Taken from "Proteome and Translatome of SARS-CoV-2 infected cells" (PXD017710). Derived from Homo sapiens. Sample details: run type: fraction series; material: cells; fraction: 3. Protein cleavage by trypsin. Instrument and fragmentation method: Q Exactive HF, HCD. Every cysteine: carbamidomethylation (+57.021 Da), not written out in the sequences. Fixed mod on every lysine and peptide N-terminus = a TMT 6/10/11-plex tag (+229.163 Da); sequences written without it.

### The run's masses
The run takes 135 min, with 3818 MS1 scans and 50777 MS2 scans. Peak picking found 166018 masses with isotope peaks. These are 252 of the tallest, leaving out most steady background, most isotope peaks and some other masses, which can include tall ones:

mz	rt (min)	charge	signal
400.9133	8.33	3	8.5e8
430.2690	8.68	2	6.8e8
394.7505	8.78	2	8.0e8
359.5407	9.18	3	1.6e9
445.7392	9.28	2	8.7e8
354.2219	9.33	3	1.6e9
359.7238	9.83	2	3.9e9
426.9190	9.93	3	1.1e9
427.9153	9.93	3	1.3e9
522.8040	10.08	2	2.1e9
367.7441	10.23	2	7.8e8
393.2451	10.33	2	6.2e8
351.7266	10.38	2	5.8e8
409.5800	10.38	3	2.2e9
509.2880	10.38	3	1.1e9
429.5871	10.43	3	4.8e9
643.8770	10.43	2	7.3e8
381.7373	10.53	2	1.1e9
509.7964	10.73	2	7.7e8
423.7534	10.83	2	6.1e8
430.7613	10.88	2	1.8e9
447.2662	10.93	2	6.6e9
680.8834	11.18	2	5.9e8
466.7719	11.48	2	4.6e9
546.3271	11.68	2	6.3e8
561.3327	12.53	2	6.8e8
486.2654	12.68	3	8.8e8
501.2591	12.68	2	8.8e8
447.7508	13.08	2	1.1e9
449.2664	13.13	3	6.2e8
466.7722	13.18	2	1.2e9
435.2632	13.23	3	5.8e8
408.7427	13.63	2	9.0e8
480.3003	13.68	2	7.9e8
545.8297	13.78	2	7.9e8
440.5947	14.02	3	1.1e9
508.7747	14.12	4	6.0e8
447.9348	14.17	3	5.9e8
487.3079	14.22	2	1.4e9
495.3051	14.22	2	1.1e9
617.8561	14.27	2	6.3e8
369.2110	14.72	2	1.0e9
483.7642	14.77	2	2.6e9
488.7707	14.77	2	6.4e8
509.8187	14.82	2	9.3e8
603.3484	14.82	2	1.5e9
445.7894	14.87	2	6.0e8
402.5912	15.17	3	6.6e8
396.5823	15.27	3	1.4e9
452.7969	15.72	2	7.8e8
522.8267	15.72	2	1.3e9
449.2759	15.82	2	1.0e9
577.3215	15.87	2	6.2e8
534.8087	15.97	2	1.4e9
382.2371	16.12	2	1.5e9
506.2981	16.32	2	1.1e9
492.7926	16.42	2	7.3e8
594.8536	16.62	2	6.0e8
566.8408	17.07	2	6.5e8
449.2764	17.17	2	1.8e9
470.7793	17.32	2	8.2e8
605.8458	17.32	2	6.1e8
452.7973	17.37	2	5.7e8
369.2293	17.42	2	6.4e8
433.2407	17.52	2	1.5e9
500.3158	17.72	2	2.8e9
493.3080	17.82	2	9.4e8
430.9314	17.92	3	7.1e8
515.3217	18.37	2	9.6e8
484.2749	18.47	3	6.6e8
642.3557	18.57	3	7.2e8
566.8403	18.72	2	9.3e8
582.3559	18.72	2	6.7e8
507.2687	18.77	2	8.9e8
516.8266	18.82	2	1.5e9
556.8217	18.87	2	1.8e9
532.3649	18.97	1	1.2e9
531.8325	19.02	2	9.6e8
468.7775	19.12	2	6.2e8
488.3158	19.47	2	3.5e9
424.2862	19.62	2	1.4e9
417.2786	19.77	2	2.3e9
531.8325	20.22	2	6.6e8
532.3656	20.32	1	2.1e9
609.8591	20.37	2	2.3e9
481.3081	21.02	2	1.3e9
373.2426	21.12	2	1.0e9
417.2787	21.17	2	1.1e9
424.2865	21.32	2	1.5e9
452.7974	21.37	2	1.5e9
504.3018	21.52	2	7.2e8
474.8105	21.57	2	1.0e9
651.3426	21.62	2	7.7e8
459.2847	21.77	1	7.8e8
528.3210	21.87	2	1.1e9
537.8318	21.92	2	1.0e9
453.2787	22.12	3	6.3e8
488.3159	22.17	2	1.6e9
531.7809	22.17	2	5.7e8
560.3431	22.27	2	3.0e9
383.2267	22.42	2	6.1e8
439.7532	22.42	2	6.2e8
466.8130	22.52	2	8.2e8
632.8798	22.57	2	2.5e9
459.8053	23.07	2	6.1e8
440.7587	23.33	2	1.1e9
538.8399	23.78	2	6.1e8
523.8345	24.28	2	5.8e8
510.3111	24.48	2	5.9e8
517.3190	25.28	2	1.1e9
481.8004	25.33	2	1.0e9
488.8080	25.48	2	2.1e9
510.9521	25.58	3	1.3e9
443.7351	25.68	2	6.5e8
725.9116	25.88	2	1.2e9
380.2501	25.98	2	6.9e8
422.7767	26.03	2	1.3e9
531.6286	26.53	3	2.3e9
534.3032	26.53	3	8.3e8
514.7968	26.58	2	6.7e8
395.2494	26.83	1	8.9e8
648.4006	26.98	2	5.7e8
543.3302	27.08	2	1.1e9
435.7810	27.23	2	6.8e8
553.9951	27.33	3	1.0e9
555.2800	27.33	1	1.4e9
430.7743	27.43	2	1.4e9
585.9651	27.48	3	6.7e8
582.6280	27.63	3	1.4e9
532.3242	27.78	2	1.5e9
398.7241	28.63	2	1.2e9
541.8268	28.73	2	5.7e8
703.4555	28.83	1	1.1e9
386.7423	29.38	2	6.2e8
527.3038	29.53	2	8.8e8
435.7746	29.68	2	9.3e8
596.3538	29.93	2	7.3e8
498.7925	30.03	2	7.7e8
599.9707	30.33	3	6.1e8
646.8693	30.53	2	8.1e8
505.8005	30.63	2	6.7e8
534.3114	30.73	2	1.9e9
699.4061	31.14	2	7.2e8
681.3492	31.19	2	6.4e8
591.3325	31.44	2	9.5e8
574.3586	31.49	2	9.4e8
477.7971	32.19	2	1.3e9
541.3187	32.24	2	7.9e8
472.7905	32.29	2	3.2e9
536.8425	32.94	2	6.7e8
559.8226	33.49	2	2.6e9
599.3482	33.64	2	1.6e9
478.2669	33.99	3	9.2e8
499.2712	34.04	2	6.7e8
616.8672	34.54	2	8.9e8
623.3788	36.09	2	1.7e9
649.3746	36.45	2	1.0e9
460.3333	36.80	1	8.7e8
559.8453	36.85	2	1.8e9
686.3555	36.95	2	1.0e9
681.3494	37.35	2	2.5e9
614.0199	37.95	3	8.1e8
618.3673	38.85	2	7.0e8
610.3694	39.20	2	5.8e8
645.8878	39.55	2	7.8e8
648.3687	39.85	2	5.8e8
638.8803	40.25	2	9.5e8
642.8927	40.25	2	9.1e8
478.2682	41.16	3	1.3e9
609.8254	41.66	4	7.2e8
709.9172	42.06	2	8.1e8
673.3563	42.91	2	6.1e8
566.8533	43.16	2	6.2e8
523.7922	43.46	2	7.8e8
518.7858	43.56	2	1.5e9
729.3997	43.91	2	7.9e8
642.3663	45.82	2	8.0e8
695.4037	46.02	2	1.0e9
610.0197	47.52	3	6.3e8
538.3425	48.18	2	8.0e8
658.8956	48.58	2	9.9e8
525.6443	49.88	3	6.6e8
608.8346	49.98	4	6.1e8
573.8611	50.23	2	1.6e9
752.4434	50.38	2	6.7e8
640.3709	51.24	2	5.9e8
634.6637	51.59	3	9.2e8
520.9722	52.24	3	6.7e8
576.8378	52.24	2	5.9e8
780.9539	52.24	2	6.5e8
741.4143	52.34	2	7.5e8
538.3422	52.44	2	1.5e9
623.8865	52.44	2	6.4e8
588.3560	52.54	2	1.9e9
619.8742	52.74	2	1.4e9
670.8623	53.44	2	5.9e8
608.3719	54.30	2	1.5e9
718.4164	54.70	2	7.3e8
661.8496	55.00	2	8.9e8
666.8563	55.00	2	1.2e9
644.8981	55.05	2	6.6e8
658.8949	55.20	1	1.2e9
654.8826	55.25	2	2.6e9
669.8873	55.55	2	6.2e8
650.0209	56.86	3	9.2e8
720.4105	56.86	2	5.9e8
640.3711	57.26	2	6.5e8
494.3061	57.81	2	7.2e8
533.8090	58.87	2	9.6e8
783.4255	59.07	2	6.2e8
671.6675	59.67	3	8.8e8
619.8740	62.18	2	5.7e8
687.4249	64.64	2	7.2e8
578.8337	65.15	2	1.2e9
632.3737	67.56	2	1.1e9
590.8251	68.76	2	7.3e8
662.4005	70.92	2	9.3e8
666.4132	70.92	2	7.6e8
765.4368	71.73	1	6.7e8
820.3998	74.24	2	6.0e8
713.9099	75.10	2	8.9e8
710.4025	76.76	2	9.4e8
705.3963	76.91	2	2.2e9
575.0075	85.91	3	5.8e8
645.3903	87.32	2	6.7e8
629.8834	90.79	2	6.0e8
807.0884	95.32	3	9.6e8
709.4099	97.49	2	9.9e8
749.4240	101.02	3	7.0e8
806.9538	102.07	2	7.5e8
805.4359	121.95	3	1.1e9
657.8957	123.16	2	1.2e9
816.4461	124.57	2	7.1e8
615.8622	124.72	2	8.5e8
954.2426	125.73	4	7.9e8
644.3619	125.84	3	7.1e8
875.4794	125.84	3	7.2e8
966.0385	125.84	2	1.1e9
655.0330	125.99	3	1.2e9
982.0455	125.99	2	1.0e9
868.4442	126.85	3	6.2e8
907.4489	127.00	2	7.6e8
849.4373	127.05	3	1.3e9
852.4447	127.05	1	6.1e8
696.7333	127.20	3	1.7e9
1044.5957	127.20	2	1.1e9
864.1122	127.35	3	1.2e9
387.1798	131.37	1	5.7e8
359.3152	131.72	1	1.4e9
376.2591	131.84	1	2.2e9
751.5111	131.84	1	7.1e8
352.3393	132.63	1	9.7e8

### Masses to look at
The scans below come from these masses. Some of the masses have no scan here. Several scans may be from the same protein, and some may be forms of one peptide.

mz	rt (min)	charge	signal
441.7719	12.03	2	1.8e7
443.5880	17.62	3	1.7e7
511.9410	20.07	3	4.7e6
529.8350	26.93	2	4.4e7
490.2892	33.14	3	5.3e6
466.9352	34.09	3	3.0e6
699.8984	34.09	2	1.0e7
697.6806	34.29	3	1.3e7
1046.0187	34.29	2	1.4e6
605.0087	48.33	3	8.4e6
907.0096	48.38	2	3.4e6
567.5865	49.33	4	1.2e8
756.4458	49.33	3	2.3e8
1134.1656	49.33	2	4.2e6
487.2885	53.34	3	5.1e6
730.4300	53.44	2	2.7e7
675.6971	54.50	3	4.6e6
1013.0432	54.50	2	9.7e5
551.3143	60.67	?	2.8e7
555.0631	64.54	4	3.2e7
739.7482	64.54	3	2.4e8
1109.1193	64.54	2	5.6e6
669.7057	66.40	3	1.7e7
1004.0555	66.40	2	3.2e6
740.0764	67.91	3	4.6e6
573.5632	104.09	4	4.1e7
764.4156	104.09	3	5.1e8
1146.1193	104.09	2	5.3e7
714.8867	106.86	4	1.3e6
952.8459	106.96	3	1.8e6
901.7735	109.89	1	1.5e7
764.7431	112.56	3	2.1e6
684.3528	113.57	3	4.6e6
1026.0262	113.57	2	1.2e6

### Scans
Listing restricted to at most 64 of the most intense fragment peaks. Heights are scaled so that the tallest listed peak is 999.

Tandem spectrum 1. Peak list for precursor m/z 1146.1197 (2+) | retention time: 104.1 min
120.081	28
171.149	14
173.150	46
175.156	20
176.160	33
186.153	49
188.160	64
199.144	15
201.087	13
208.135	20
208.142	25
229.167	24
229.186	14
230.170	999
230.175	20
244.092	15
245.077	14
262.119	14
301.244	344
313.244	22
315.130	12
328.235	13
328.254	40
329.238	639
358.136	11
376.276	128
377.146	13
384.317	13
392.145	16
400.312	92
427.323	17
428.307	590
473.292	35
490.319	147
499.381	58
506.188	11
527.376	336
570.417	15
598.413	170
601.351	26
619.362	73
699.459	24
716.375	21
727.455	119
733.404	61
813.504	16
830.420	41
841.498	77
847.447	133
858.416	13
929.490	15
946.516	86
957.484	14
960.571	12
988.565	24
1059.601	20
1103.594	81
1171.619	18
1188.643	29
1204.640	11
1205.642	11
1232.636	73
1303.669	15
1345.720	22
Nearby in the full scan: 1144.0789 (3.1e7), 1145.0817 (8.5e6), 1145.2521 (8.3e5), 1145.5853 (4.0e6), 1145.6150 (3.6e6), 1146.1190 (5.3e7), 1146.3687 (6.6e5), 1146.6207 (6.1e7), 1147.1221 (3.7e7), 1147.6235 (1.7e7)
Explained peaks:
| m/z | ion |
|---|---|
| 376.276 | y1 |
| 490.319 | y2 |
| 619.362 | y3 |
| 733.404 | y4 |
| 847.447 | y5 |
| 946.516 | y6 |
| 1059.601 | y7 |
| 1188.643 | y8 |
| 1303.669 | y9 |
| 329.238 | b1 |
| 428.307 | b2 |
| 527.376 | b3 |
| 598.413 | b4 |
| 727.455 | b5 |
| 841.498 | b6 |
| 988.565 | b7 |
| 1103.594 | b8 |
| 1232.636 | b9 |
| 1345.720 | b10 |
| 473.292 | y2-NH3 |
| 601.351 | y3-H2O |
| 716.375 | y4-NH3 |
| 830.420 | y5-NH3 |
| 929.490 | y6-NH3 |
| 1171.619 | y8-NH3 |
| 301.244 | a1 |
| 400.312 | a2 |
| 499.381 | a3 |
| 570.417 | a4 |
| 699.459 | a5 |
| 813.504 | a6 |
| 960.571 | a7 |
| 1204.640 | a9 |
| 171.149 | internal VV-CO |
| 199.144 | internal VV |
| 201.087 | internal AE |
| 244.092 | internal EN |
| 245.077 | internal DE |
| 262.119 | internal NF |
| 315.130 | internal AEN |
| 358.136 | internal NNE |
| 377.146 | internal NFD |
| 392.145 | internal FDE |
| 506.188 | internal ENFD |
| 120.081 | immonium F |
| 230.170 | intact tag |
| 1205.642 | a9 isotope |
Possible sequences:
* VVVAENFDEIVNNENK: almost certain
Protein: Protein disulfide-isomerase A3 (PDIA3, P30101)

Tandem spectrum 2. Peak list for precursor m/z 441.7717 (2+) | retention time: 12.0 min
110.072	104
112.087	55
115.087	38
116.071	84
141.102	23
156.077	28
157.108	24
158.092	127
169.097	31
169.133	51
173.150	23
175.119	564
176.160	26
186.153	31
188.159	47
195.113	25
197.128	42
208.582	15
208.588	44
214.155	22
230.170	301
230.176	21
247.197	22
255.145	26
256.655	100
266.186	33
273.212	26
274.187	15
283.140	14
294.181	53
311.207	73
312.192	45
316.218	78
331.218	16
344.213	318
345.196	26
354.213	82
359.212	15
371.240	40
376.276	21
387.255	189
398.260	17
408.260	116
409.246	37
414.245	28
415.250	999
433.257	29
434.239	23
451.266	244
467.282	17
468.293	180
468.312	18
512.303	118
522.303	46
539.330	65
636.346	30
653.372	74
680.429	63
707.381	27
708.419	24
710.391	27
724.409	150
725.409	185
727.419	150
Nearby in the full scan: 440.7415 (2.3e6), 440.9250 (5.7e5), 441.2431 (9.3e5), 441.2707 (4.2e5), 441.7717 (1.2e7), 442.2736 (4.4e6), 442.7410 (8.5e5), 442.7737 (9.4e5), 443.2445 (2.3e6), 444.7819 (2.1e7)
Explained peaks: none made
Possible sequences: no peptide assigned

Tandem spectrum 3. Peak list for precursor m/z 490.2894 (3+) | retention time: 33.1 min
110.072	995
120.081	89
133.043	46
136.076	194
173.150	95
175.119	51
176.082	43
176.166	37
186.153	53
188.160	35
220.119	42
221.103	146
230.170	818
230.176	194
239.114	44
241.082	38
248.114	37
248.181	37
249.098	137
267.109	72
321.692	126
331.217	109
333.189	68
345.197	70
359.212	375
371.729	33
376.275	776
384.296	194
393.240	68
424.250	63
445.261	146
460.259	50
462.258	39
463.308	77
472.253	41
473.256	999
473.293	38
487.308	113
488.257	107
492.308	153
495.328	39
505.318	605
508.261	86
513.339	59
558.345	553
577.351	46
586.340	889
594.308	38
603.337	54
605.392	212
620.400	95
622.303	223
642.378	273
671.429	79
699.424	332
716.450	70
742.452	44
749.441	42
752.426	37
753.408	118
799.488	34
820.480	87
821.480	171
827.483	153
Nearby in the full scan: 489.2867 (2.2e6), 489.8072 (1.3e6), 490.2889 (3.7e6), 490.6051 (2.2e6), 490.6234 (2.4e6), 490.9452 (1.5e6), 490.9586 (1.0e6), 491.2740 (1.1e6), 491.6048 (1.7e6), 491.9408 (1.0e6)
Explained peaks:
| m/z | ion |
|---|---|
| 376.275 | y1 |
| 505.318 | y2 |
| 642.378 | y3 |
| 321.692 | y3^2+ |
| 359.212 | b1 |
| 473.256 | b2 |
| 586.340 | b3 |
| 699.424 | b4 |
| 827.483 | b5 |
| 487.308 | y2-H2O |
| 752.426 | y4-H2O |
| 753.408 | y4-NH3 |
| 331.217 | a1 |
| 445.261 | a2 |
| 558.345 | a3 |
| 671.429 | a4 |
| 799.488 | a5 |
| 239.114 | internal HE-CO |
| 249.098 | internal HE-H2O |
| 267.109 | internal HE |
| 110.072 | immonium H |
| 230.170 | intact tag |
Possible sequences:
* ENLLQHEK: almost certain
Protein: Isoform 5 of 3',5'-cyclic-AMP phosphodiesterase 4D (PDE4D, Q08499-6) (or a close relative)

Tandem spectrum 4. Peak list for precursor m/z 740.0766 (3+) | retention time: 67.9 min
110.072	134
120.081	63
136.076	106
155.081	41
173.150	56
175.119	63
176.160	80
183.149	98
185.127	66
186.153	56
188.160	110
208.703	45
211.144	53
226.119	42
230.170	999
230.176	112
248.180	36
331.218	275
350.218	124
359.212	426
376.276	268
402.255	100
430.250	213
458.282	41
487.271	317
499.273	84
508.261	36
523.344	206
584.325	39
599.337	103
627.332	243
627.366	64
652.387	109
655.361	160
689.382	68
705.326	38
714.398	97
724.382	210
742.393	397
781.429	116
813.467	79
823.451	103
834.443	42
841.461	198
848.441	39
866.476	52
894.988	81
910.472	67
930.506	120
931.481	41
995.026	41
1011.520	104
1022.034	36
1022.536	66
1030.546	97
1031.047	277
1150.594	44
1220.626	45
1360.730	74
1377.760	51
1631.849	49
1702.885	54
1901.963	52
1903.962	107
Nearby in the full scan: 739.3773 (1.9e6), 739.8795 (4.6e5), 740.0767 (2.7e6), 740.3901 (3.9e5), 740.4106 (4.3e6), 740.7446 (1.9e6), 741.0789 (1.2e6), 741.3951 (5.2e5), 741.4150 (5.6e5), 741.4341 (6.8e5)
Explained peaks:
| m/z | ion |
|---|---|
| 376.276 | y1 |
| 523.344 | y2 |
| 652.387 | y3 |
| 781.429 | y4 |
| 910.472 | y5 |
| 1011.520 | y6 |
| 1377.760 | y9 |
| 689.382 | y9^2+ |
| 866.476 | y13^2+ |
| 894.988 | y14^2+ |
| 930.506 | y15^2+ |
| 359.212 | b1 |
| 430.250 | b2 |
| 487.271 | b3 |
| 584.325 | b4 |
| 655.361 | b5 |
| 742.393 | b6 |
| 841.461 | b7 |
| 848.441 | b14^2+ |
| 1150.594 | y7-NH3 |
| 1360.730 | y9-NH3 |
| 724.382 | b6-H2O |
| 823.451 | b7-H2O |
| 331.218 | a1 |
| 402.255 | a2 |
| 627.366 | a5 |
| 714.398 | a6 |
| 813.467 | a7 |
| 155.081 | internal GP |
| 183.149 | internal PL-CO |
| 211.144 | internal PL |
| 226.119 | internal AGP |
| 120.081 | immonium F |
| 230.170 | intact tag |
Possible sequences:
* Q[Deamidated]AGPASVPLRTEEEFK: almost certain
Protein: Protein disulfide-isomerase A3 (PDIA3, P30101)

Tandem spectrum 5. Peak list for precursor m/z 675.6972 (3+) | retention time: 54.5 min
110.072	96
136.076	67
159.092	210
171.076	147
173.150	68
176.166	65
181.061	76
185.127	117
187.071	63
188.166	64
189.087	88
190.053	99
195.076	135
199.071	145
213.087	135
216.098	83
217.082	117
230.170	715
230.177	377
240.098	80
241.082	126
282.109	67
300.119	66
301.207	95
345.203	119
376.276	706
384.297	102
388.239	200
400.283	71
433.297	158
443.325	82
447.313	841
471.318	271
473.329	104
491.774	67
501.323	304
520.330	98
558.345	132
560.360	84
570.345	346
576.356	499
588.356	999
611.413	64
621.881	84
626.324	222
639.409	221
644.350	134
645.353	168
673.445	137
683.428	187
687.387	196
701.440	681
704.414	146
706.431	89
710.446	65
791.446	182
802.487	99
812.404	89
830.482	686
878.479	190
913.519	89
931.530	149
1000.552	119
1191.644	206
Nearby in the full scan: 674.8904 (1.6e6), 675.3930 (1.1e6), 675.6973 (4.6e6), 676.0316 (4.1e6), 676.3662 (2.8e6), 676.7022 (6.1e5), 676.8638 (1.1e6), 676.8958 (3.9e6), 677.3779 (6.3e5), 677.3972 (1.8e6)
Explained peaks:
| m/z | ion |
|---|---|
| 376.276 | y1 |
| 447.313 | y2 |
| 576.356 | y3 |
| 704.414 | y4 |
| 791.446 | y5 |
| 878.479 | y6 |
| 301.207 | b1 |
| 388.239 | b2 |
| 501.323 | b3 |
| 588.356 | b4 |
| 701.440 | b5 |
| 830.482 | b6 |
| 931.530 | b7 |
| 558.345 | y3-H2O |
| 687.387 | y4-NH3 |
| 570.345 | b4-H2O |
| 683.428 | b5-H2O |
| 913.519 | b7-H2O |
| 1000.552 | b8-H2O |
| 473.329 | a3 |
| 560.360 | a4 |
| 673.445 | a5 |
| 802.487 | a6 |
| 171.076 | internal TS-H2O |
| 189.087 | internal TS |
| 199.071 | internal SE-H2O |
| 216.098 | internal SQ |
| 217.082 | internal SE |
| 230.170 | intact tag |
Possible sequences:
* ASLSLETSESSQEAK: almost certain
Protein: Inositol hexakisphosphate kinase 1 (IP6K1, Q92551)

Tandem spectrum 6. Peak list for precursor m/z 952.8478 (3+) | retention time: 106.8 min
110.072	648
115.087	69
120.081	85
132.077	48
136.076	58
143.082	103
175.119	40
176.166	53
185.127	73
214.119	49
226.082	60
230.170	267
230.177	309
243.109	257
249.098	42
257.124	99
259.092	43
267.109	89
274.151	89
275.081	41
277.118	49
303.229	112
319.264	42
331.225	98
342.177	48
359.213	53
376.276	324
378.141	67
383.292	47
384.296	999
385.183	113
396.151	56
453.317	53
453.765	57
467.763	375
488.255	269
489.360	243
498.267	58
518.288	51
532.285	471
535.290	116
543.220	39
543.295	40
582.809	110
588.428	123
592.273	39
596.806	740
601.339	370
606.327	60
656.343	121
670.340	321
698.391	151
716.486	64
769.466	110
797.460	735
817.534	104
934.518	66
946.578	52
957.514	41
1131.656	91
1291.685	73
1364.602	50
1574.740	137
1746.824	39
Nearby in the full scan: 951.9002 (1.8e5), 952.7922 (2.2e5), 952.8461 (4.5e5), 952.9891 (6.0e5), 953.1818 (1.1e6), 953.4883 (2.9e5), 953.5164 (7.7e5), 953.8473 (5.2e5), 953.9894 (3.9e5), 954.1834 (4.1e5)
Explained peaks:
| m/z | ion |
|---|---|
| 376.276 | y1 |
| 489.360 | y2 |
| 588.428 | y3 |
| 716.486 | y4 |
| 817.534 | y5 |
| 946.578 | y6 |
| 1131.656 | y9 |
| 1291.685 | y10 |
| 359.213 | b1 |
| 488.255 | b2 |
| 601.339 | b3 |
| 698.391 | b4 |
| 797.460 | b5 |
| 934.518 | b6 |
| 467.763 | b6^2+ |
| 532.285 | b7^2+ |
| 596.806 | b8^2+ |
| 670.340 | b9^2+ |
| 769.466 | a5 |
| 249.098 | internal HE-H2O |
| 259.092 | internal EE |
| 267.109 | internal HE |
| 275.081 | internal CGG |
| 277.118 | internal EF |
| 378.141 | internal HEE-H2O |
| 396.151 | internal HEE |
| 543.220 | internal HEEF |
| 592.273 | internal PVHEE |
| 110.072 | immonium H |
| 120.081 | immonium F |
| 230.170 | intact tag |
Possible sequences:
* EEIPVHEEFILCGGAETQVLK: almost certain
Protein: Lipid droplet-associated hydrolase (LDAH, Q9H6V9)

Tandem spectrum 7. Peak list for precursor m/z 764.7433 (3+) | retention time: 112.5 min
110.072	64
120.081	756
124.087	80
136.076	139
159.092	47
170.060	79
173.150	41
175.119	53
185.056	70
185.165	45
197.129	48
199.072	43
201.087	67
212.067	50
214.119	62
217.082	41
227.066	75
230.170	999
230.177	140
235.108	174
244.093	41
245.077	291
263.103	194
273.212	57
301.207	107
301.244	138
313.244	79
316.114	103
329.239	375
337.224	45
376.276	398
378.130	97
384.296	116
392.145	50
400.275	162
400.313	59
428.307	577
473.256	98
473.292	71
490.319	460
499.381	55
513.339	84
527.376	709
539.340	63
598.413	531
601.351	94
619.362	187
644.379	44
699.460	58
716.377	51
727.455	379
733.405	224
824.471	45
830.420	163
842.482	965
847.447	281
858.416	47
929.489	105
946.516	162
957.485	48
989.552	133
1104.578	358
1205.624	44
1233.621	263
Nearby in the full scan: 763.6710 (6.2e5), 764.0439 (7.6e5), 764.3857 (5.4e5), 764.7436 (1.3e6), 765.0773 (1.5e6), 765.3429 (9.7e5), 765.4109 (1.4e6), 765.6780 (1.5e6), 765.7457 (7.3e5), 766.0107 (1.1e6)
Compared with scan 1, this peptide measures about 0.98 Da heavier. Shared peaks include that scan's b4, b5, y1, y2, y3, y4, y5 and y6. Moved by the same mass: scan 1's b6 to 842.482, b7 to 989.552, b8 to 1104.578, b9 to 1233.621.
Explained peaks:
| m/z | ion |
|---|---|
| 376.276 | y1 |
| 490.319 | y2 |
| 619.362 | y3 |
| 733.405 | y4 |
| 847.447 | y5 |
| 946.516 | y6 |
| 329.239 | b1 |
| 428.307 | b2 |
| 527.376 | b3 |
| 598.413 | b4 |
| 727.455 | b5 |
| 842.482 | b6 |
| 989.552 | b7 |
| 1104.578 | b8 |
| 1233.621 | b9 |
| 473.292 | y2-NH3 |
| 601.351 | y3-H2O |
| 716.377 | y4-NH3 |
| 830.420 | y5-NH3 |
| 929.489 | y6-NH3 |
| 824.471 | b6-H2O |
| 301.244 | a1 |
| 400.313 | a2 |
| 499.381 | a3 |
| 699.460 | a5 |
| 1205.624 | a9 |
| 201.087 | internal AE |
| 214.119 | internal VN |
| 217.082 | internal EN[Deamidated]-CO |
| 227.066 | internal EN[Deamidated]-H2O |
| 235.108 | internal N[Deamidated]F-CO |
| 244.093 | internal NE |
| 245.077 | internal EN[Deamidated] |
| 263.103 | internal N[Deamidated]F |
| 316.114 | internal AEN[Deamidated] |
| 378.130 | internal N[Deamidated]FD |
| 392.145 | internal EN[Deamidated]F |
| 120.081 | immonium F |
| 230.170 | intact tag |
Possible sequences:
* VVVAEN[Deamidated]FDEIVNNENK: almost certain
Protein: Protein disulfide-isomerase A3 (PDIA3, P30101)

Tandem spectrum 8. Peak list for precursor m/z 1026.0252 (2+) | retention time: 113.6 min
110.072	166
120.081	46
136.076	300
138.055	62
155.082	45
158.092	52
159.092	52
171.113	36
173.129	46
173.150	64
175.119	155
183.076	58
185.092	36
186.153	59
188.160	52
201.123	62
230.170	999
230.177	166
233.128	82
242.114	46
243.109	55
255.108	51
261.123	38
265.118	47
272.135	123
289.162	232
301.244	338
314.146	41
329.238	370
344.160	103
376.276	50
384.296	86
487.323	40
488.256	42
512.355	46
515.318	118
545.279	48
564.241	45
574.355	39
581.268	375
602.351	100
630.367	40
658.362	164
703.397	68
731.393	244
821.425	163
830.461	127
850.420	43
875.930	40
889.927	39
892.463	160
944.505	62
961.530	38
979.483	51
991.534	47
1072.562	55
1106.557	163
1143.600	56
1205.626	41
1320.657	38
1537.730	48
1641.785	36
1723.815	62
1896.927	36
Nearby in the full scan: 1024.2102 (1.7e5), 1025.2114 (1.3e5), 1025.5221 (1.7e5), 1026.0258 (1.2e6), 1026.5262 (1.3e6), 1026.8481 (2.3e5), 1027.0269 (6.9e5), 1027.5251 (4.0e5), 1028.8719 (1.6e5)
Explained peaks:
| m/z | ion |
|---|---|
| 175.119 | y1 |
| 289.162 | y2 |
| 581.268 | y4 |
| 979.483 | y8 |
| 1320.657 | y11 |
| 329.238 | b1 |
| 515.318 | b2 |
| 602.351 | b3 |
| 731.393 | b4 |
| 830.461 | b5 |
| 944.505 | b6 |
| 1072.562 | b7 |
| 1143.600 | b8 |
| 158.092 | y1-NH3 |
| 272.135 | y2-NH3 |
| 564.241 | y4-NH3 |
| 301.244 | a1 |
| 487.323 | a2 |
| 574.355 | a3 |
| 703.397 | a4 |
| 171.113 | internal AV |
| 243.109 | internal NQ |
| 314.146 | internal NQA |
| 136.076 | immonium Y |
| 159.092 | immonium W |
| 230.170 | intact tag |
Possible sequences:
* VWSEVNQAVLDYENR: almost certain
Protein: Glucose-induced degradation protein 8 homolog (GID8, Q9NWU2)

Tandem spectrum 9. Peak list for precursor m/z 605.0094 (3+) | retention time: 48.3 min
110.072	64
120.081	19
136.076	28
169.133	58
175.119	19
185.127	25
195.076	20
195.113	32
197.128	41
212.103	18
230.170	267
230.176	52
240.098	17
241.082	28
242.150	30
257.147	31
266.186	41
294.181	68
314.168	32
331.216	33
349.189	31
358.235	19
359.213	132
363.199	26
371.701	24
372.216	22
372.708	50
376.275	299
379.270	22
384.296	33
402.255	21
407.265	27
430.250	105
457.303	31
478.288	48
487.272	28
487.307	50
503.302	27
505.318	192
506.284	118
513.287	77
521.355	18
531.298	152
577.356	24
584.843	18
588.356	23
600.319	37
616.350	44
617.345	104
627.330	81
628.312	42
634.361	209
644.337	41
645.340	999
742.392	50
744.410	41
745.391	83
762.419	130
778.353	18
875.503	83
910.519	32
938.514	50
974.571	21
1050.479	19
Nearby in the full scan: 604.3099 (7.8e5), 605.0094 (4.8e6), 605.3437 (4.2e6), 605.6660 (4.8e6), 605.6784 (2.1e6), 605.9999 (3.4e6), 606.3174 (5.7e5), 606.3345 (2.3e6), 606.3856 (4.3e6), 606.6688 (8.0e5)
Explained peaks:
| m/z | ion |
|---|---|
| 376.275 | y1 |
| 505.318 | y2 |
| 634.361 | y3 |
| 762.419 | y4 |
| 875.503 | y5 |
| 974.571 | y6 |
| 584.843 | y8^2+ |
| 359.213 | b1 |
| 430.250 | b2 |
| 531.298 | b3 |
| 645.340 | b4 |
| 742.392 | b5 |
| 938.514 | b7 |
| 487.307 | y2-H2O |
| 616.350 | y3-H2O |
| 744.410 | y4-H2O |
| 745.391 | y4-NH3 |
| 372.708 | y4-H2O^2+ |
| 513.287 | b3-H2O |
| 627.330 | b4-H2O |
| 628.312 | b4-NH3 |
| 331.216 | a1 |
| 402.255 | a2 |
| 503.302 | a3 |
| 617.345 | a4 |
| 910.519 | a7 |
| 169.133 | internal PV-CO |
| 195.113 | internal PP |
| 197.128 | internal PV |
| 212.103 | internal NP |
| 242.150 | internal IQ |
| 294.181 | internal PPV |
| 407.265 | internal PPVI |
| 230.170 | intact tag |
Possible sequences:
* EATNPPVIQEEK: almost certain
Protein: Protein disulfide-isomerase A3 (PDIA3, P30101)

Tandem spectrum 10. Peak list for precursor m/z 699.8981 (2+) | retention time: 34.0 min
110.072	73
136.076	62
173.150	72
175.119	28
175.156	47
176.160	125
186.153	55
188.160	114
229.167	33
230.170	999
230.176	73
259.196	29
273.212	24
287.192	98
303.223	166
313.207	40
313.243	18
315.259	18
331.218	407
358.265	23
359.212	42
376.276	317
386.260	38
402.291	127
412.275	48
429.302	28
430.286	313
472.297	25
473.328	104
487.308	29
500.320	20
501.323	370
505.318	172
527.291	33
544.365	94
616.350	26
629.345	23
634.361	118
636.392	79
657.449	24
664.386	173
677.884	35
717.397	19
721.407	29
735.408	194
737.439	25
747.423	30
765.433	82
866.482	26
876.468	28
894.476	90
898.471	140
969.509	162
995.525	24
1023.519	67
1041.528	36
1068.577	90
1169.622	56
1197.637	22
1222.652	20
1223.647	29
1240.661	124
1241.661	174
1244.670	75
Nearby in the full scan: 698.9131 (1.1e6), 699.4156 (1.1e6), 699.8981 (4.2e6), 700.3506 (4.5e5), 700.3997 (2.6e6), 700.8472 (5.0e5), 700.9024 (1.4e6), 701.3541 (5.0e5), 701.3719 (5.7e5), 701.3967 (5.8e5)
Explained peaks:
| m/z | ion |
|---|---|
| 376.276 | y1 |
| 505.318 | y2 |
| 634.361 | y3 |
| 735.408 | y4 |
| 898.471 | y5 |
| 969.509 | y6 |
| 1068.577 | y7 |
| 331.218 | b1 |
| 430.286 | b2 |
| 501.323 | b3 |
| 664.386 | b4 |
| 765.433 | b5 |
| 894.476 | b6 |
| 1023.519 | b7 |
| 358.265 | y1-H2O |
| 487.308 | y2-H2O |
| 616.350 | y3-H2O |
| 717.397 | y4-H2O |
| 412.275 | b2-H2O |
| 747.423 | b5-H2O |
| 876.468 | b6-H2O |
| 303.223 | a1 |
| 402.291 | a2 |
| 473.328 | a3 |
| 636.392 | a4 |
| 737.439 | a5 |
| 866.482 | a6 |
| 995.525 | a7 |
| 136.076 | immonium Y |
| 230.170 | intact tag |
Possible sequences:
* TVAYTEQ[Deamidated]K: almost certain
Protein: Protein disulfide-isomerase A3 (PDIA3, P30101)

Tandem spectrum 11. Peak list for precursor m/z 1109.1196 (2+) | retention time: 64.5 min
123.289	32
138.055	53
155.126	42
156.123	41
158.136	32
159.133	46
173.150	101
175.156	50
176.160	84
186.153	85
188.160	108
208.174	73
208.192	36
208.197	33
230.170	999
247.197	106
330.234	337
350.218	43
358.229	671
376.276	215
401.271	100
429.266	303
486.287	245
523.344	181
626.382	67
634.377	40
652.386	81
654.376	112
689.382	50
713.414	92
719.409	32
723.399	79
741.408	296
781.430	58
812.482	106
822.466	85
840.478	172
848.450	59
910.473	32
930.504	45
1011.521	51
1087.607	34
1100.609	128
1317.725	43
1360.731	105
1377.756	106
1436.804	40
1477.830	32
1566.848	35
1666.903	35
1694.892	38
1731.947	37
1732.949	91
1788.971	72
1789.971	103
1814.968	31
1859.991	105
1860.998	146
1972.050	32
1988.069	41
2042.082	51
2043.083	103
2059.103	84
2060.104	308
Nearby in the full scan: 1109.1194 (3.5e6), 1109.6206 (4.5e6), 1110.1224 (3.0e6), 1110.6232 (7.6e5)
Against scan 4, this peptide measures about 0.98 Da lighter. Shared peaks include that scan's y2, y3, y4, y5, y6, y9, y9^2+ and y15^2+. Shifted by that mass: scan 4's b1 to 358.229, b2 to 429.266, b3 to 486.287, b5 to 654.376, b6 to 741.408.
Explained peaks:
| m/z | ion |
|---|---|
| 376.276 | y1 |
| 523.344 | y2 |
| 652.386 | y3 |
| 781.430 | y4 |
| 910.473 | y5 |
| 1011.521 | y6 |
| 1377.756 | y9 |
| 689.382 | y9^2+ |
| 1731.947 | y13 |
| 1788.971 | y14 |
| 1859.991 | y15 |
| 930.504 | y15^2+ |
| 358.229 | b1 |
| 429.266 | b2 |
| 486.287 | b3 |
| 654.376 | b5 |
| 741.408 | b6 |
| 840.478 | b7 |
| 1436.804 | b12 |
| 1694.892 | b14 |
| 634.377 | y3-H2O |
| 1360.731 | y9-NH3 |
| 723.399 | b6-H2O |
| 822.466 | b7-H2O |
| 330.234 | a1 |
| 401.271 | a2 |
| 626.382 | a5 |
| 713.414 | a6 |
| 812.482 | a7 |
| 1666.903 | a14 |
| 1100.609 | precursor-NH3^2+ |
| 230.170 | intact tag |
| 1789.971 | y14 isotope |
| 1860.998 | y15 isotope |
Possible sequences:
* QAGPASVPLRTEEEFK: almost certain
Protein: Protein disulfide-isomerase A3 (PDIA3, P30101)

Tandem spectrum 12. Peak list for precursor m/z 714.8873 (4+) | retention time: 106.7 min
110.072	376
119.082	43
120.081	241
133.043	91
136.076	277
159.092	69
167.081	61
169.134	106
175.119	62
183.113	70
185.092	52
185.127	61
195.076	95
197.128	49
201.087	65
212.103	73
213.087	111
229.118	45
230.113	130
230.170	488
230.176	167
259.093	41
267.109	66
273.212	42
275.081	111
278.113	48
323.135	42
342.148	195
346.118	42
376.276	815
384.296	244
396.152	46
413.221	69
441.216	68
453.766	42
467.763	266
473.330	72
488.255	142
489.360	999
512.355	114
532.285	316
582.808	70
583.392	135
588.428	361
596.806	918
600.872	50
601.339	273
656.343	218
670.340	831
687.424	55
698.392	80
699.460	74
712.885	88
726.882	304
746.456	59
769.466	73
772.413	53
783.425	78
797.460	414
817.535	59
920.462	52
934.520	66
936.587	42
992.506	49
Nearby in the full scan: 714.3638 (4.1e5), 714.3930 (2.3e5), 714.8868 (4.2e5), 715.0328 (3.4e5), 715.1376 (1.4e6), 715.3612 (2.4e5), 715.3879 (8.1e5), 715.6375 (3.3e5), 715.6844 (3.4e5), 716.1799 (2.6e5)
The same neutral mass as scan 6, at another charge and at about the same time. The peaks in common include scan 6's b6^2+, b7^2+, b8^2+, b9^2+, y1, y2, y3 and y5.
Explained peaks:
| m/z | ion |
|---|---|
| 376.276 | y1 |
| 489.360 | y2 |
| 588.428 | y3 |
| 817.535 | y5 |
| 488.255 | b2 |
| 601.339 | b3 |
| 698.392 | b4 |
| 797.460 | b5 |
| 934.520 | b6 |
| 467.763 | b6^2+ |
| 532.285 | b7^2+ |
| 596.806 | b8^2+ |
| 670.340 | b9^2+ |
| 726.882 | b10^2+ |
| 783.425 | b11^2+ |
| 920.462 | b14^2+ |
| 699.460 | y4-NH3 |
| 769.466 | a5 |
| 169.134 | internal PV-CO |
| 197.128 | internal PV |
| 201.087 | internal AE |
| 212.103 | internal TQ-H2O |
| 230.113 | internal TQ |
| 259.093 | internal EE |
| 267.109 | internal HE |
| 275.081 | internal CGG |
| 346.118 | internal CGGA |
| 396.152 | internal HEE |
| 110.072 | immonium H |
| 120.081 | immonium F |
| 133.043 | immonium C(cam) |
| 230.170 | intact tag |
Possible sequences:
* EEIPVHEEFILCGGAETQVLK: almost certain
Protein: Lipid droplet-associated hydrolase (LDAH, Q9H6V9)

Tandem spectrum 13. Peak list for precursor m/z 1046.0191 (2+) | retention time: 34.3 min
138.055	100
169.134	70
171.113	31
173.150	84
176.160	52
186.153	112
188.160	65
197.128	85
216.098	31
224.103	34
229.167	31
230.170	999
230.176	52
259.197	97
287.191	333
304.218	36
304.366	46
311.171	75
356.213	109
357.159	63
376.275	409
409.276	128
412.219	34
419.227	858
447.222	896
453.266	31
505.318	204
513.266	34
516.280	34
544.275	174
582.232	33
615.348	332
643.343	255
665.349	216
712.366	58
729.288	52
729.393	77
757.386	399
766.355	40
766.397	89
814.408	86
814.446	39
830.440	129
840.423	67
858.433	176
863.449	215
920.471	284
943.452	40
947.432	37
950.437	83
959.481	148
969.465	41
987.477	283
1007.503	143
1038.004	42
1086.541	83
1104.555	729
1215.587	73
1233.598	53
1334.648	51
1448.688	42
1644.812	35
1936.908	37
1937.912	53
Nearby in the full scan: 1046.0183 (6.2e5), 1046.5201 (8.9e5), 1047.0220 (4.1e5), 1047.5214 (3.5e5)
Explained peaks:
| m/z | ion |
|---|---|
| 376.275 | y1 |
| 505.318 | y2 |
| 665.349 | y3 |
| 766.397 | y4 |
| 863.449 | y5 |
| 920.471 | y6 |
| 1007.503 | y7 |
| 1104.555 | y8 |
| 1233.598 | y9 |
| 1334.648 | y10 |
| 1448.688 | y11 |
| 1644.812 | y13 |
| 287.191 | b1 |
| 447.222 | b2 |
| 544.275 | b3 |
| 643.343 | b4 |
| 757.386 | b5 |
| 858.433 | b6 |
| 987.477 | b7 |
| 1086.541 | y8-H2O |
| 1215.587 | y9-H2O |
| 840.423 | b6-H2O |
| 969.465 | b7-H2O |
| 259.197 | a1 |
| 419.227 | a2 |
| 516.280 | a3 |
| 615.348 | a4 |
| 729.393 | a5 |
| 830.440 | a6 |
| 959.481 | a7 |
| 169.134 | internal PV-CO |
| 197.128 | internal PV |
| 216.098 | internal NT |
| 311.171 | internal PVN |
| 357.159 | internal CPV |
| 412.219 | internal PVNT |
| 230.170 | intact tag |
Possible sequences:
* GCPVNTEPSGPTCEK: almost certain
Protein: Holocytochrome c-type synthase (HCCS, P53701)

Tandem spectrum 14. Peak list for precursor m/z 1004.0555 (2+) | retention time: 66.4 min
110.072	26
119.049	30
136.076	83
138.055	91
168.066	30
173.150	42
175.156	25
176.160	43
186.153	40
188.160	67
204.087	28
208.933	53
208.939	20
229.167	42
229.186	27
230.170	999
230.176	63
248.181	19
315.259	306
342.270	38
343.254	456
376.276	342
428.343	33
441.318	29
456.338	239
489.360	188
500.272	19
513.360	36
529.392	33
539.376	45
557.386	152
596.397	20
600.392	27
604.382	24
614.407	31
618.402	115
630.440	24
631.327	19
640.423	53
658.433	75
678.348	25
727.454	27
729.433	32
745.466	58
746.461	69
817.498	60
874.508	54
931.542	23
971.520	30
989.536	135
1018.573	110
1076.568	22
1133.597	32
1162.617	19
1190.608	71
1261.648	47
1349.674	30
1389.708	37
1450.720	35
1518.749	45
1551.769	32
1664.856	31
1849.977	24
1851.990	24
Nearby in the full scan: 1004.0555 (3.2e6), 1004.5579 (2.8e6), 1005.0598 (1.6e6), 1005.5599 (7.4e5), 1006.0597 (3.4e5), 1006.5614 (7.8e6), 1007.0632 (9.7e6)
Explained peaks:
| m/z | ion |
|---|---|
| 376.276 | y1 |
| 489.360 | y2 |
| 618.402 | y3 |
| 746.461 | y4 |
| 817.498 | y5 |
| 931.542 | y6 |
| 1018.573 | y7 |
| 1133.597 | y8 |
| 1349.674 | y10 |
| 1450.720 | y11 |
| 1551.769 | y12 |
| 1664.856 | y13 |
| 343.254 | b1 |
| 456.338 | b2 |
| 557.386 | b3 |
| 658.433 | b4 |
| 745.466 | b5 |
| 874.508 | b6 |
| 989.536 | b7 |
| 1076.568 | b8 |
| 1190.608 | b9 |
| 1261.648 | b10 |
| 1389.708 | b11 |
| 1518.749 | b12 |
| 600.392 | y3-H2O |
| 729.433 | y4-NH3 |
| 539.376 | b3-H2O |
| 640.423 | b4-H2O |
| 727.454 | b5-H2O |
| 971.520 | b7-H2O |
| 315.259 | a1 |
| 428.343 | a2 |
| 529.392 | a3 |
| 630.440 | a4 |
| 1162.617 | a9 |
| 230.170 | intact tag |
Possible sequences:
* ILTTSEDSNAQEIK: almost certain
Protein: Lipid droplet-associated hydrolase (LDAH, Q9H6V9)

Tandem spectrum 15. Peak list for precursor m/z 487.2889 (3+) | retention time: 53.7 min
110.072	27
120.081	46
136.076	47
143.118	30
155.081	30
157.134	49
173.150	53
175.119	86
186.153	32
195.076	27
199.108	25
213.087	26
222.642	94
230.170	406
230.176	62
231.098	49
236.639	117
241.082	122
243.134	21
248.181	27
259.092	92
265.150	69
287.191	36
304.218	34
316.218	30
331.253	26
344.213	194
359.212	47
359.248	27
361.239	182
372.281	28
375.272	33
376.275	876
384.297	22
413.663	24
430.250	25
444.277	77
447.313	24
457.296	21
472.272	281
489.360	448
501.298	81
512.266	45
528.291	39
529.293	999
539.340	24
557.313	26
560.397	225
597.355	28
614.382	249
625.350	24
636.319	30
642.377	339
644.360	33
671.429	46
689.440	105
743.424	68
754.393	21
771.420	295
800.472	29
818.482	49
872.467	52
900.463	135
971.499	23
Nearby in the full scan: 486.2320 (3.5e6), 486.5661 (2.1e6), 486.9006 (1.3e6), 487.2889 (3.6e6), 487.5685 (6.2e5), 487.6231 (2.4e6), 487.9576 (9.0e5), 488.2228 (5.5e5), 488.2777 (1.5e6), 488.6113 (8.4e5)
Explained peaks:
| m/z | ion |
|---|---|
| 376.275 | y1 |
| 489.360 | y2 |
| 560.397 | y3 |
| 689.440 | y4 |
| 818.482 | y5 |
| 344.213 | b1 |
| 472.272 | b2 |
| 529.293 | b3 |
| 642.377 | b4 |
| 771.420 | b5 |
| 900.463 | b6 |
| 971.499 | b7 |
| 359.248 | y1-NH3 |
| 671.429 | y4-H2O |
| 800.472 | y5-H2O |
| 512.266 | b3-NH3 |
| 625.350 | b4-NH3 |
| 754.393 | b5-NH3 |
| 316.218 | a1 |
| 444.277 | a2 |
| 501.298 | a3 |
| 614.382 | a4 |
| 743.424 | a5 |
| 872.467 | a6 |
| 231.098 | internal EE-CO |
| 241.082 | internal EE-H2O |
| 243.134 | internal IE |
| 259.092 | internal EE |
| 230.170 | intact tag |
Possible sequences:
* NQGIEEALK: almost certain
Protein: Vinculin (VCL, P18206)

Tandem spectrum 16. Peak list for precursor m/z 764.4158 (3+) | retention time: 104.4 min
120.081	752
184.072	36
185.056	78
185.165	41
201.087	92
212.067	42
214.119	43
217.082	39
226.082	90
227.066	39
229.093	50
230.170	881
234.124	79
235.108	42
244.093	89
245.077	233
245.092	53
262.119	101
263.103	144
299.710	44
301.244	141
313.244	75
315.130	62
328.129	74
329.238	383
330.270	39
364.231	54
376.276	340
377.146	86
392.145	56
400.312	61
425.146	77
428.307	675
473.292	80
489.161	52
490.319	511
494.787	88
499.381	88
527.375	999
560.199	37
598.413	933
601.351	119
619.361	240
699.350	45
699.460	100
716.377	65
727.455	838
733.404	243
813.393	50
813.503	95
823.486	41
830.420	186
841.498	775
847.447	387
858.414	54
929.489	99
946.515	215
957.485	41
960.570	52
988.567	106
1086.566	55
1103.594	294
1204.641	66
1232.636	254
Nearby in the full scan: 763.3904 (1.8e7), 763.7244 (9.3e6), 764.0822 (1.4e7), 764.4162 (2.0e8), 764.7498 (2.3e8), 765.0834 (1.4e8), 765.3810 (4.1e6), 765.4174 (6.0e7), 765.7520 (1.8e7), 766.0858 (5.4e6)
Same neutral mass as scan 1, in a different charge state and at about the same time. Shared peaks include scan 1's b8, b9, y1, y2, y3, y4, y5 and y6.
Explained peaks:
| m/z | ion |
|---|---|
| 376.276 | y1 |
| 490.319 | y2 |
| 619.361 | y3 |
| 733.404 | y4 |
| 847.447 | y5 |
| 946.515 | y6 |
| 329.238 | b1 |
| 428.307 | b2 |
| 527.375 | b3 |
| 598.413 | b4 |
| 727.455 | b5 |
| 841.498 | b6 |
| 988.567 | b7 |
| 1103.594 | b8 |
| 1232.636 | b9 |
| 473.292 | y2-NH3 |
| 601.351 | y3-H2O |
| 716.377 | y4-NH3 |
| 830.420 | y5-NH3 |
| 929.489 | y6-NH3 |
| 823.486 | b6-H2O |
| 1086.566 | b8-NH3 |
| 301.244 | a1 |
| 400.312 | a2 |
| 499.381 | a3 |
| 699.460 | a5 |
| 813.503 | a6 |
| 960.570 | a7 |
| 1204.641 | a9 |
| 201.087 | internal AE |
| 214.119 | internal VN |
| 217.082 | internal DE-CO |
| 226.082 | internal EN-H2O |
| 227.066 | internal DE-H2O |
| 229.093 | internal NN |
| 234.124 | internal NF-CO |
| 235.108 | internal FD-CO |
| 244.093 | internal EN |
| 245.077 | internal DE |
| 262.119 | internal NF |
| 263.103 | internal FD |
| 315.130 | internal AEN |
| 377.146 | internal NFD |
| 392.145 | internal FDE |
| 120.081 | immonium F |
| 230.170 | intact tag |
Possible sequences:
* VVVAENFDEIVNNENK: almost certain
Protein: Protein disulfide-isomerase A3 (PDIA3, P30101)

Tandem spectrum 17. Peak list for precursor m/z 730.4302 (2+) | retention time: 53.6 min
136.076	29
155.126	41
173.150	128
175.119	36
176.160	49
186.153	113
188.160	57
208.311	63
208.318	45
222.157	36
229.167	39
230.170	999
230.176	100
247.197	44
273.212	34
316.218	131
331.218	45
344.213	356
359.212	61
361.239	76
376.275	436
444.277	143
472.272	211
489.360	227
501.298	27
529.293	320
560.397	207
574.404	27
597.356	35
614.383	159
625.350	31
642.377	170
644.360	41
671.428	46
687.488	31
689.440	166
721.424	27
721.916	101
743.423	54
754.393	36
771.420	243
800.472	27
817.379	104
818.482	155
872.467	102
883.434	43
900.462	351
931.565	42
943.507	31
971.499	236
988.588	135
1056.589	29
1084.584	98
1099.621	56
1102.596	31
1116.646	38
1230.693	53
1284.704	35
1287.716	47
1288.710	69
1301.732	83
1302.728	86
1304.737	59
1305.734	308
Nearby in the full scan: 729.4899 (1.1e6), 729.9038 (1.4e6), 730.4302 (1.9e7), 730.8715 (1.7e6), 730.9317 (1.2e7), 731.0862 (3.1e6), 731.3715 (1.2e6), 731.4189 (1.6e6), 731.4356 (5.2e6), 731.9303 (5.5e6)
The same neutral mass as scan 15, in a different charge state and at about the same time. Recurring here: scan 15's b5, b6, b7, y1, y2, y3, y4 and y5.
Explained peaks:
| m/z | ion |
|---|---|
| 376.275 | y1 |
| 489.360 | y2 |
| 560.397 | y3 |
| 689.440 | y4 |
| 818.482 | y5 |
| 931.565 | y6 |
| 988.588 | y7 |
| 1116.646 | y8 |
| 344.213 | b1 |
| 472.272 | b2 |
| 529.293 | b3 |
| 642.377 | b4 |
| 771.420 | b5 |
| 900.462 | b6 |
| 971.499 | b7 |
| 1084.584 | b8 |
| 671.428 | y4-H2O |
| 800.472 | y5-H2O |
| 1099.621 | y8-NH3 |
| 625.350 | b4-NH3 |
| 754.393 | b5-NH3 |
| 883.434 | b6-NH3 |
| 316.218 | a1 |
| 444.277 | a2 |
| 501.298 | a3 |
| 614.383 | a4 |
| 743.423 | a5 |
| 872.467 | a6 |
| 943.507 | a7 |
| 1056.589 | a8 |
| 721.424 | precursor-H2O^2+ |
| 721.916 | precursor-NH3^2+ |
| 230.170 | intact tag |
Possible sequences:
* NQGIEEALK: almost certain
Protein: Vinculin (VCL, P18206)

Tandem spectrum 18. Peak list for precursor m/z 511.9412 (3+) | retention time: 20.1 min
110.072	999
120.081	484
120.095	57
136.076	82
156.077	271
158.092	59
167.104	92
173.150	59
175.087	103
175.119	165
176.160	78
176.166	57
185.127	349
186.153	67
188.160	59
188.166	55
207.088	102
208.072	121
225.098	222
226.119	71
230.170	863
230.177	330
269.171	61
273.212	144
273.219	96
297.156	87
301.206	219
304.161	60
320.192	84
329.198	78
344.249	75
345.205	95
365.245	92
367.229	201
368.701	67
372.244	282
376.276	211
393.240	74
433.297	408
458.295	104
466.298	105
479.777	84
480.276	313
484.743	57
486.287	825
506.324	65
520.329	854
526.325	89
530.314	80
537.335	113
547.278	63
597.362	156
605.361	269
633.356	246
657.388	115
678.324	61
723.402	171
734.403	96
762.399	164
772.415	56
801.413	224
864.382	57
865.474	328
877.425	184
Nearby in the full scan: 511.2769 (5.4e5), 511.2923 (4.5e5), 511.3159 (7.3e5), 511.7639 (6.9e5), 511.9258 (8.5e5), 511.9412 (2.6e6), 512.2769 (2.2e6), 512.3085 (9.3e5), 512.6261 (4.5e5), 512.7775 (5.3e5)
Explained peaks:
| m/z | ion |
|---|---|
| 376.276 | y1 |
| 433.297 | y2 |
| 520.329 | y3 |
| 657.388 | y4 |
| 329.198 | y4^2+ |
| 772.415 | y5 |
| 301.206 | b1 |
| 372.244 | b2 |
| 486.287 | b3 |
| 633.356 | b4 |
| 762.399 | b5 |
| 877.425 | b6 |
| 320.192 | y4-H2O^2+ |
| 273.212 | a1 |
| 344.249 | a2 |
| 458.295 | a3 |
| 605.361 | a4 |
| 734.403 | a5 |
| 207.088 | internal HS-H2O |
| 225.098 | internal HS |
| 110.072 | immonium H |
| 120.081 | immonium F |
| 230.170 | intact tag |
Possible sequences:
* AANFEN[Deamidated]HSGK: almost certain
Protein: Vinculin (VCL, P18206)

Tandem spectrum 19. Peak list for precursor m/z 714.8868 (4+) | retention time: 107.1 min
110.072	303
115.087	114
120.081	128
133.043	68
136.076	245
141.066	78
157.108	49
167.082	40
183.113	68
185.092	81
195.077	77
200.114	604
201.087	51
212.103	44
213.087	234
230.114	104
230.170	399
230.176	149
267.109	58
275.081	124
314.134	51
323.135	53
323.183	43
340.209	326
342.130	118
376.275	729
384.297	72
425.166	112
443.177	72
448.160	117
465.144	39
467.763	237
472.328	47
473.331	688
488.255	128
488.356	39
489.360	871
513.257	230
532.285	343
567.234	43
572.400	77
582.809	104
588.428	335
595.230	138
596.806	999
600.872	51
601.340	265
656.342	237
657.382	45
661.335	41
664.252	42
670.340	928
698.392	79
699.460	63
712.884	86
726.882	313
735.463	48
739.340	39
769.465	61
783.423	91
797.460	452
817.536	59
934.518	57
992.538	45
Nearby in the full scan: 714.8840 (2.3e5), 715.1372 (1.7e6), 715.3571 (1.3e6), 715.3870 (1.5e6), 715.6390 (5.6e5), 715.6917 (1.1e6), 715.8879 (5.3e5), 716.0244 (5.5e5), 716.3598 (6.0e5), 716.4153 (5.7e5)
Same precursor as scan 12 and at about the same time. The peaks in common include scan 12's b8^2+, b9^2+, b10^2+, b11^2+, y1, y2, y3 and y5.
Explained peaks:
| m/z | ion |
|---|---|
| 376.275 | y1 |
| 489.360 | y2 |
| 588.428 | y3 |
| 817.536 | y5 |
| 488.255 | b2 |
| 601.340 | b3 |
| 698.392 | b4 |
| 797.460 | b5 |
| 934.518 | b6 |
| 467.763 | b6^2+ |
| 532.285 | b7^2+ |
| 596.806 | b8^2+ |
| 670.340 | b9^2+ |
| 726.882 | b10^2+ |
| 783.423 | b11^2+ |
| 472.328 | y2-NH3 |
| 699.460 | y4-NH3 |
| 661.335 | b9-H2O^2+ |
| 769.465 | a5 |
| 201.087 | internal AE |
| 212.103 | internal TQ-H2O |
| 230.114 | internal TQ |
| 267.109 | internal HE |
| 275.081 | internal CGG |
| 739.340 | internal PVHEEF |
| 110.072 | immonium H |
| 120.081 | immonium F |
| 133.043 | immonium C(cam) |
| 230.170 | intact tag |
Possible sequences:
* EEIPVHEEFILCGGAETQVLK: almost certain
Protein: Lipid droplet-associated hydrolase (LDAH, Q9H6V9)

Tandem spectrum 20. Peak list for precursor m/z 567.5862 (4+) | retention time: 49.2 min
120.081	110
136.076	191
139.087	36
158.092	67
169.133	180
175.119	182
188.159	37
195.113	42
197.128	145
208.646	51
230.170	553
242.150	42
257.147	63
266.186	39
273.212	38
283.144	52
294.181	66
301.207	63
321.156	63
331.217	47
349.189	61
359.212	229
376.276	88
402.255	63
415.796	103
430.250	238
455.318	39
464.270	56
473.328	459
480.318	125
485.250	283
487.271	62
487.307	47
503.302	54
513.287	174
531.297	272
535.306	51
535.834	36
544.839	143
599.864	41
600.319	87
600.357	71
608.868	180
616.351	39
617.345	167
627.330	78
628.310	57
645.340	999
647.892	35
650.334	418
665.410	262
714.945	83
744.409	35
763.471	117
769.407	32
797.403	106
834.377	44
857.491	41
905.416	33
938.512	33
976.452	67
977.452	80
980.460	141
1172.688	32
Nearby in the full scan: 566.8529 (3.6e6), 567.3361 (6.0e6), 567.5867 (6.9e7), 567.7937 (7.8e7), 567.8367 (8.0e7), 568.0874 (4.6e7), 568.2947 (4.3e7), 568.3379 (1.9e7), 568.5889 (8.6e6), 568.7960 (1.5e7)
Relative to scan 9, this peptide measures about 454.31 Da heavier. The peaks in common include scan 9's b1, b2, b3, b4, b7 and y1.
Explained peaks:
| m/z | ion |
|---|---|
| 376.276 | y1 |
| 473.328 | y2 |
| 415.796 | y3^2+ |
| 480.318 | y4^2+ |
| 544.839 | y5^2+ |
| 608.868 | y6^2+ |
| 665.410 | y7^2+ |
| 714.945 | y8^2+ |
| 763.471 | y9^2+ |
| 359.212 | b1 |
| 430.250 | b2 |
| 531.297 | b3 |
| 645.340 | b4 |
| 938.512 | b7 |
| 455.318 | y2-H2O |
| 535.834 | y5-H2O^2+ |
| 599.864 | y6-H2O^2+ |
| 600.357 | y6-NH3^2+ |
| 513.287 | b3-H2O |
| 627.330 | b4-H2O |
| 628.310 | b4-NH3 |
| 331.217 | a1 |
| 402.255 | a2 |
| 503.302 | a3 |
| 617.345 | a4 |
| 169.133 | internal PV-CO |
| 195.113 | internal PP |
| 197.128 | internal PV |
| 242.150 | internal IQ |
| 294.181 | internal PPV |
| 487.307 | internal EK |
| 616.351 | internal EEK |
| 744.409 | internal QEEK |
| 230.170 | intact tag |
Possible sequences:
* EATNPPVIQEEKPK: almost certain
Protein: Protein disulfide-isomerase A3 (PDIA3, P30101)
Probably mixed in: AYADFYR (2+, m/z 567.79): y1 175.119, b2 464.270, y3 485.250, b3 535.306, b4 650.334, b5 797.403, y6 834.377

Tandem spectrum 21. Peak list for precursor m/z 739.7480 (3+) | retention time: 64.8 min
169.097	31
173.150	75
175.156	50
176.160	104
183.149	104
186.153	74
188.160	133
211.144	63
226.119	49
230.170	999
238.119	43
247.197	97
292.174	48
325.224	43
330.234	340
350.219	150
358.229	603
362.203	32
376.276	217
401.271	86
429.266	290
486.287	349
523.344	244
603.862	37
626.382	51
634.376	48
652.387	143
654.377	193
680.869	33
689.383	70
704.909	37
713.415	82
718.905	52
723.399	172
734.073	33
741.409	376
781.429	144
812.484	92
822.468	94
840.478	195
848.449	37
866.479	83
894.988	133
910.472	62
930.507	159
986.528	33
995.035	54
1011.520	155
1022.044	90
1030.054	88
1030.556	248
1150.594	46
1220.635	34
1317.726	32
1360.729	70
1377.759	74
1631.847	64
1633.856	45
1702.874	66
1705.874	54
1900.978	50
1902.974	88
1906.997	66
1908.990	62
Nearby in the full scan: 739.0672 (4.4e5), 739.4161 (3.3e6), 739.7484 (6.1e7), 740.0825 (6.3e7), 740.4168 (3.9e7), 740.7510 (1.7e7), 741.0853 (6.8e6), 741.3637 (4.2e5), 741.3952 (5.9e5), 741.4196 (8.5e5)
The same neutral mass as scan 11, in a different charge state and at about the same time. The peaks in common include that scan's y2, y3, y4, y5, y6, y9, y9^2+ and y15^2+.
Explained peaks:
| m/z | ion |
|---|---|
| 376.276 | y1 |
| 523.344 | y2 |
| 652.387 | y3 |
| 781.429 | y4 |
| 910.472 | y5 |
| 1011.520 | y6 |
| 1377.759 | y9 |
| 689.383 | y9^2+ |
| 866.479 | y13^2+ |
| 894.988 | y14^2+ |
| 930.507 | y15^2+ |
| 358.229 | b1 |
| 429.266 | b2 |
| 486.287 | b3 |
| 654.377 | b5 |
| 741.409 | b6 |
| 840.478 | b7 |
| 603.862 | b10^2+ |
| 718.905 | b12^2+ |
| 634.376 | y3-H2O |
| 1150.594 | y7-NH3 |
| 1360.729 | y9-NH3 |
| 680.869 | y9-NH3^2+ |
| 723.399 | b6-H2O |
| 822.468 | b7-H2O |
| 330.234 | a1 |
| 401.271 | a2 |
| 626.382 | a5 |
| 713.415 | a6 |
| 812.484 | a7 |
| 734.073 | precursor-NH3^3+ |
| 169.097 | internal PA |
| 183.149 | internal PL-CO |
| 211.144 | internal PL |
| 226.119 | internal AGP |
| 230.170 | intact tag |
Possible sequences:
* QAGPASVPLRTEEEFK: almost certain
Protein: Protein disulfide-isomerase A3 (PDIA3, P30101)

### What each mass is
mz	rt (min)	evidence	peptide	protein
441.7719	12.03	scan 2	not assigned	-
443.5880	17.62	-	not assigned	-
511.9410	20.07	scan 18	AANFEN[Deamidated]HSGK	VCL
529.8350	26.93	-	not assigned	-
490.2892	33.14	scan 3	ENLLQHEK	PDE4D (or a close relative)
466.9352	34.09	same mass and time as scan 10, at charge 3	TVAYTEQ[Deamidated]K	PDIA3
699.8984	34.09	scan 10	TVAYTEQ[Deamidated]K	PDIA3
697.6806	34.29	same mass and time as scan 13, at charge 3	GCPVNTEPSGPTCEK	HCCS
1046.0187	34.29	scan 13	GCPVNTEPSGPTCEK	HCCS
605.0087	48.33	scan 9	EATNPPVIQEEK	PDIA3
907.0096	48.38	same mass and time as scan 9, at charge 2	EATNPPVIQEEK	PDIA3
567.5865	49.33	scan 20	EATNPPVIQEEKPK	PDIA3
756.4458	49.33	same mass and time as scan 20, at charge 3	EATNPPVIQEEKPK	PDIA3
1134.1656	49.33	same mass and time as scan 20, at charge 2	EATNPPVIQEEKPK	PDIA3
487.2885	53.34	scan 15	NQGIEEALK	VCL
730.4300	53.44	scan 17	NQGIEEALK	VCL
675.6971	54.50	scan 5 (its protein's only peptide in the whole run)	ASLSLETSESSQEAK	IP6K1 (rests on one peptide)
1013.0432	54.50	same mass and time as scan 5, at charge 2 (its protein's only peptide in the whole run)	ASLSLETSESSQEAK	IP6K1 (rests on one peptide)
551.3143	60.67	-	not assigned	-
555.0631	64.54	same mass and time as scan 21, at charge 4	QAGPASVPLRTEEEFK	PDIA3
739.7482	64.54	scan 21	QAGPASVPLRTEEEFK	PDIA3
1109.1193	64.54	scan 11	QAGPASVPLRTEEEFK	PDIA3
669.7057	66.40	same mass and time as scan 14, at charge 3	ILTTSEDSNAQEIK	LDAH
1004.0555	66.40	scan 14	ILTTSEDSNAQEIK	LDAH
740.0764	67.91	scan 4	Q[Deamidated]AGPASVPLRTEEEFK	PDIA3
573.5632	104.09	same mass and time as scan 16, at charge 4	VVVAENFDEIVNNENK	PDIA3
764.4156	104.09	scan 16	VVVAENFDEIVNNENK	PDIA3
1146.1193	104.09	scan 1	VVVAENFDEIVNNENK	PDIA3
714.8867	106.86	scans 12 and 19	EEIPVHEEFILCGGAETQVLK	LDAH
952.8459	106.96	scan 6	EEIPVHEEFILCGGAETQVLK	LDAH
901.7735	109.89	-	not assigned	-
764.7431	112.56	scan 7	VVVAEN[Deamidated]FDEIVNNENK	PDIA3
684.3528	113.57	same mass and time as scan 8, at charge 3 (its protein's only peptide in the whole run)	VWSEVNQAVLDYENR	GID8 (rests on one peptide)
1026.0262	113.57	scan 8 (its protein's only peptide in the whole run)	VWSEVNQAVLDYENR	GID8 (rests on one peptide)

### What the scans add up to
- Scans 1, 4, 7, 9, 10, 11, 16, 20 and 21: 5 peptides of Protein disulfide-isomerase A3 (PDIA3, P30101). These scans cover residues 131-146, 219-226, 380-395 and 483-496 of its 505 residues.
- Scans 6, 12, 14 and 19: 2 peptides of Lipid droplet-associated hydrolase (LDAH, Q9H6V9). These scans cover residues 7-27 and 94-107 of its 325 residues.
- Scans 15, 17 and 18: 2 peptides of Vinculin (VCL, P18206). These scans cover residues 220-228 and 630-639 of its 1134 residues.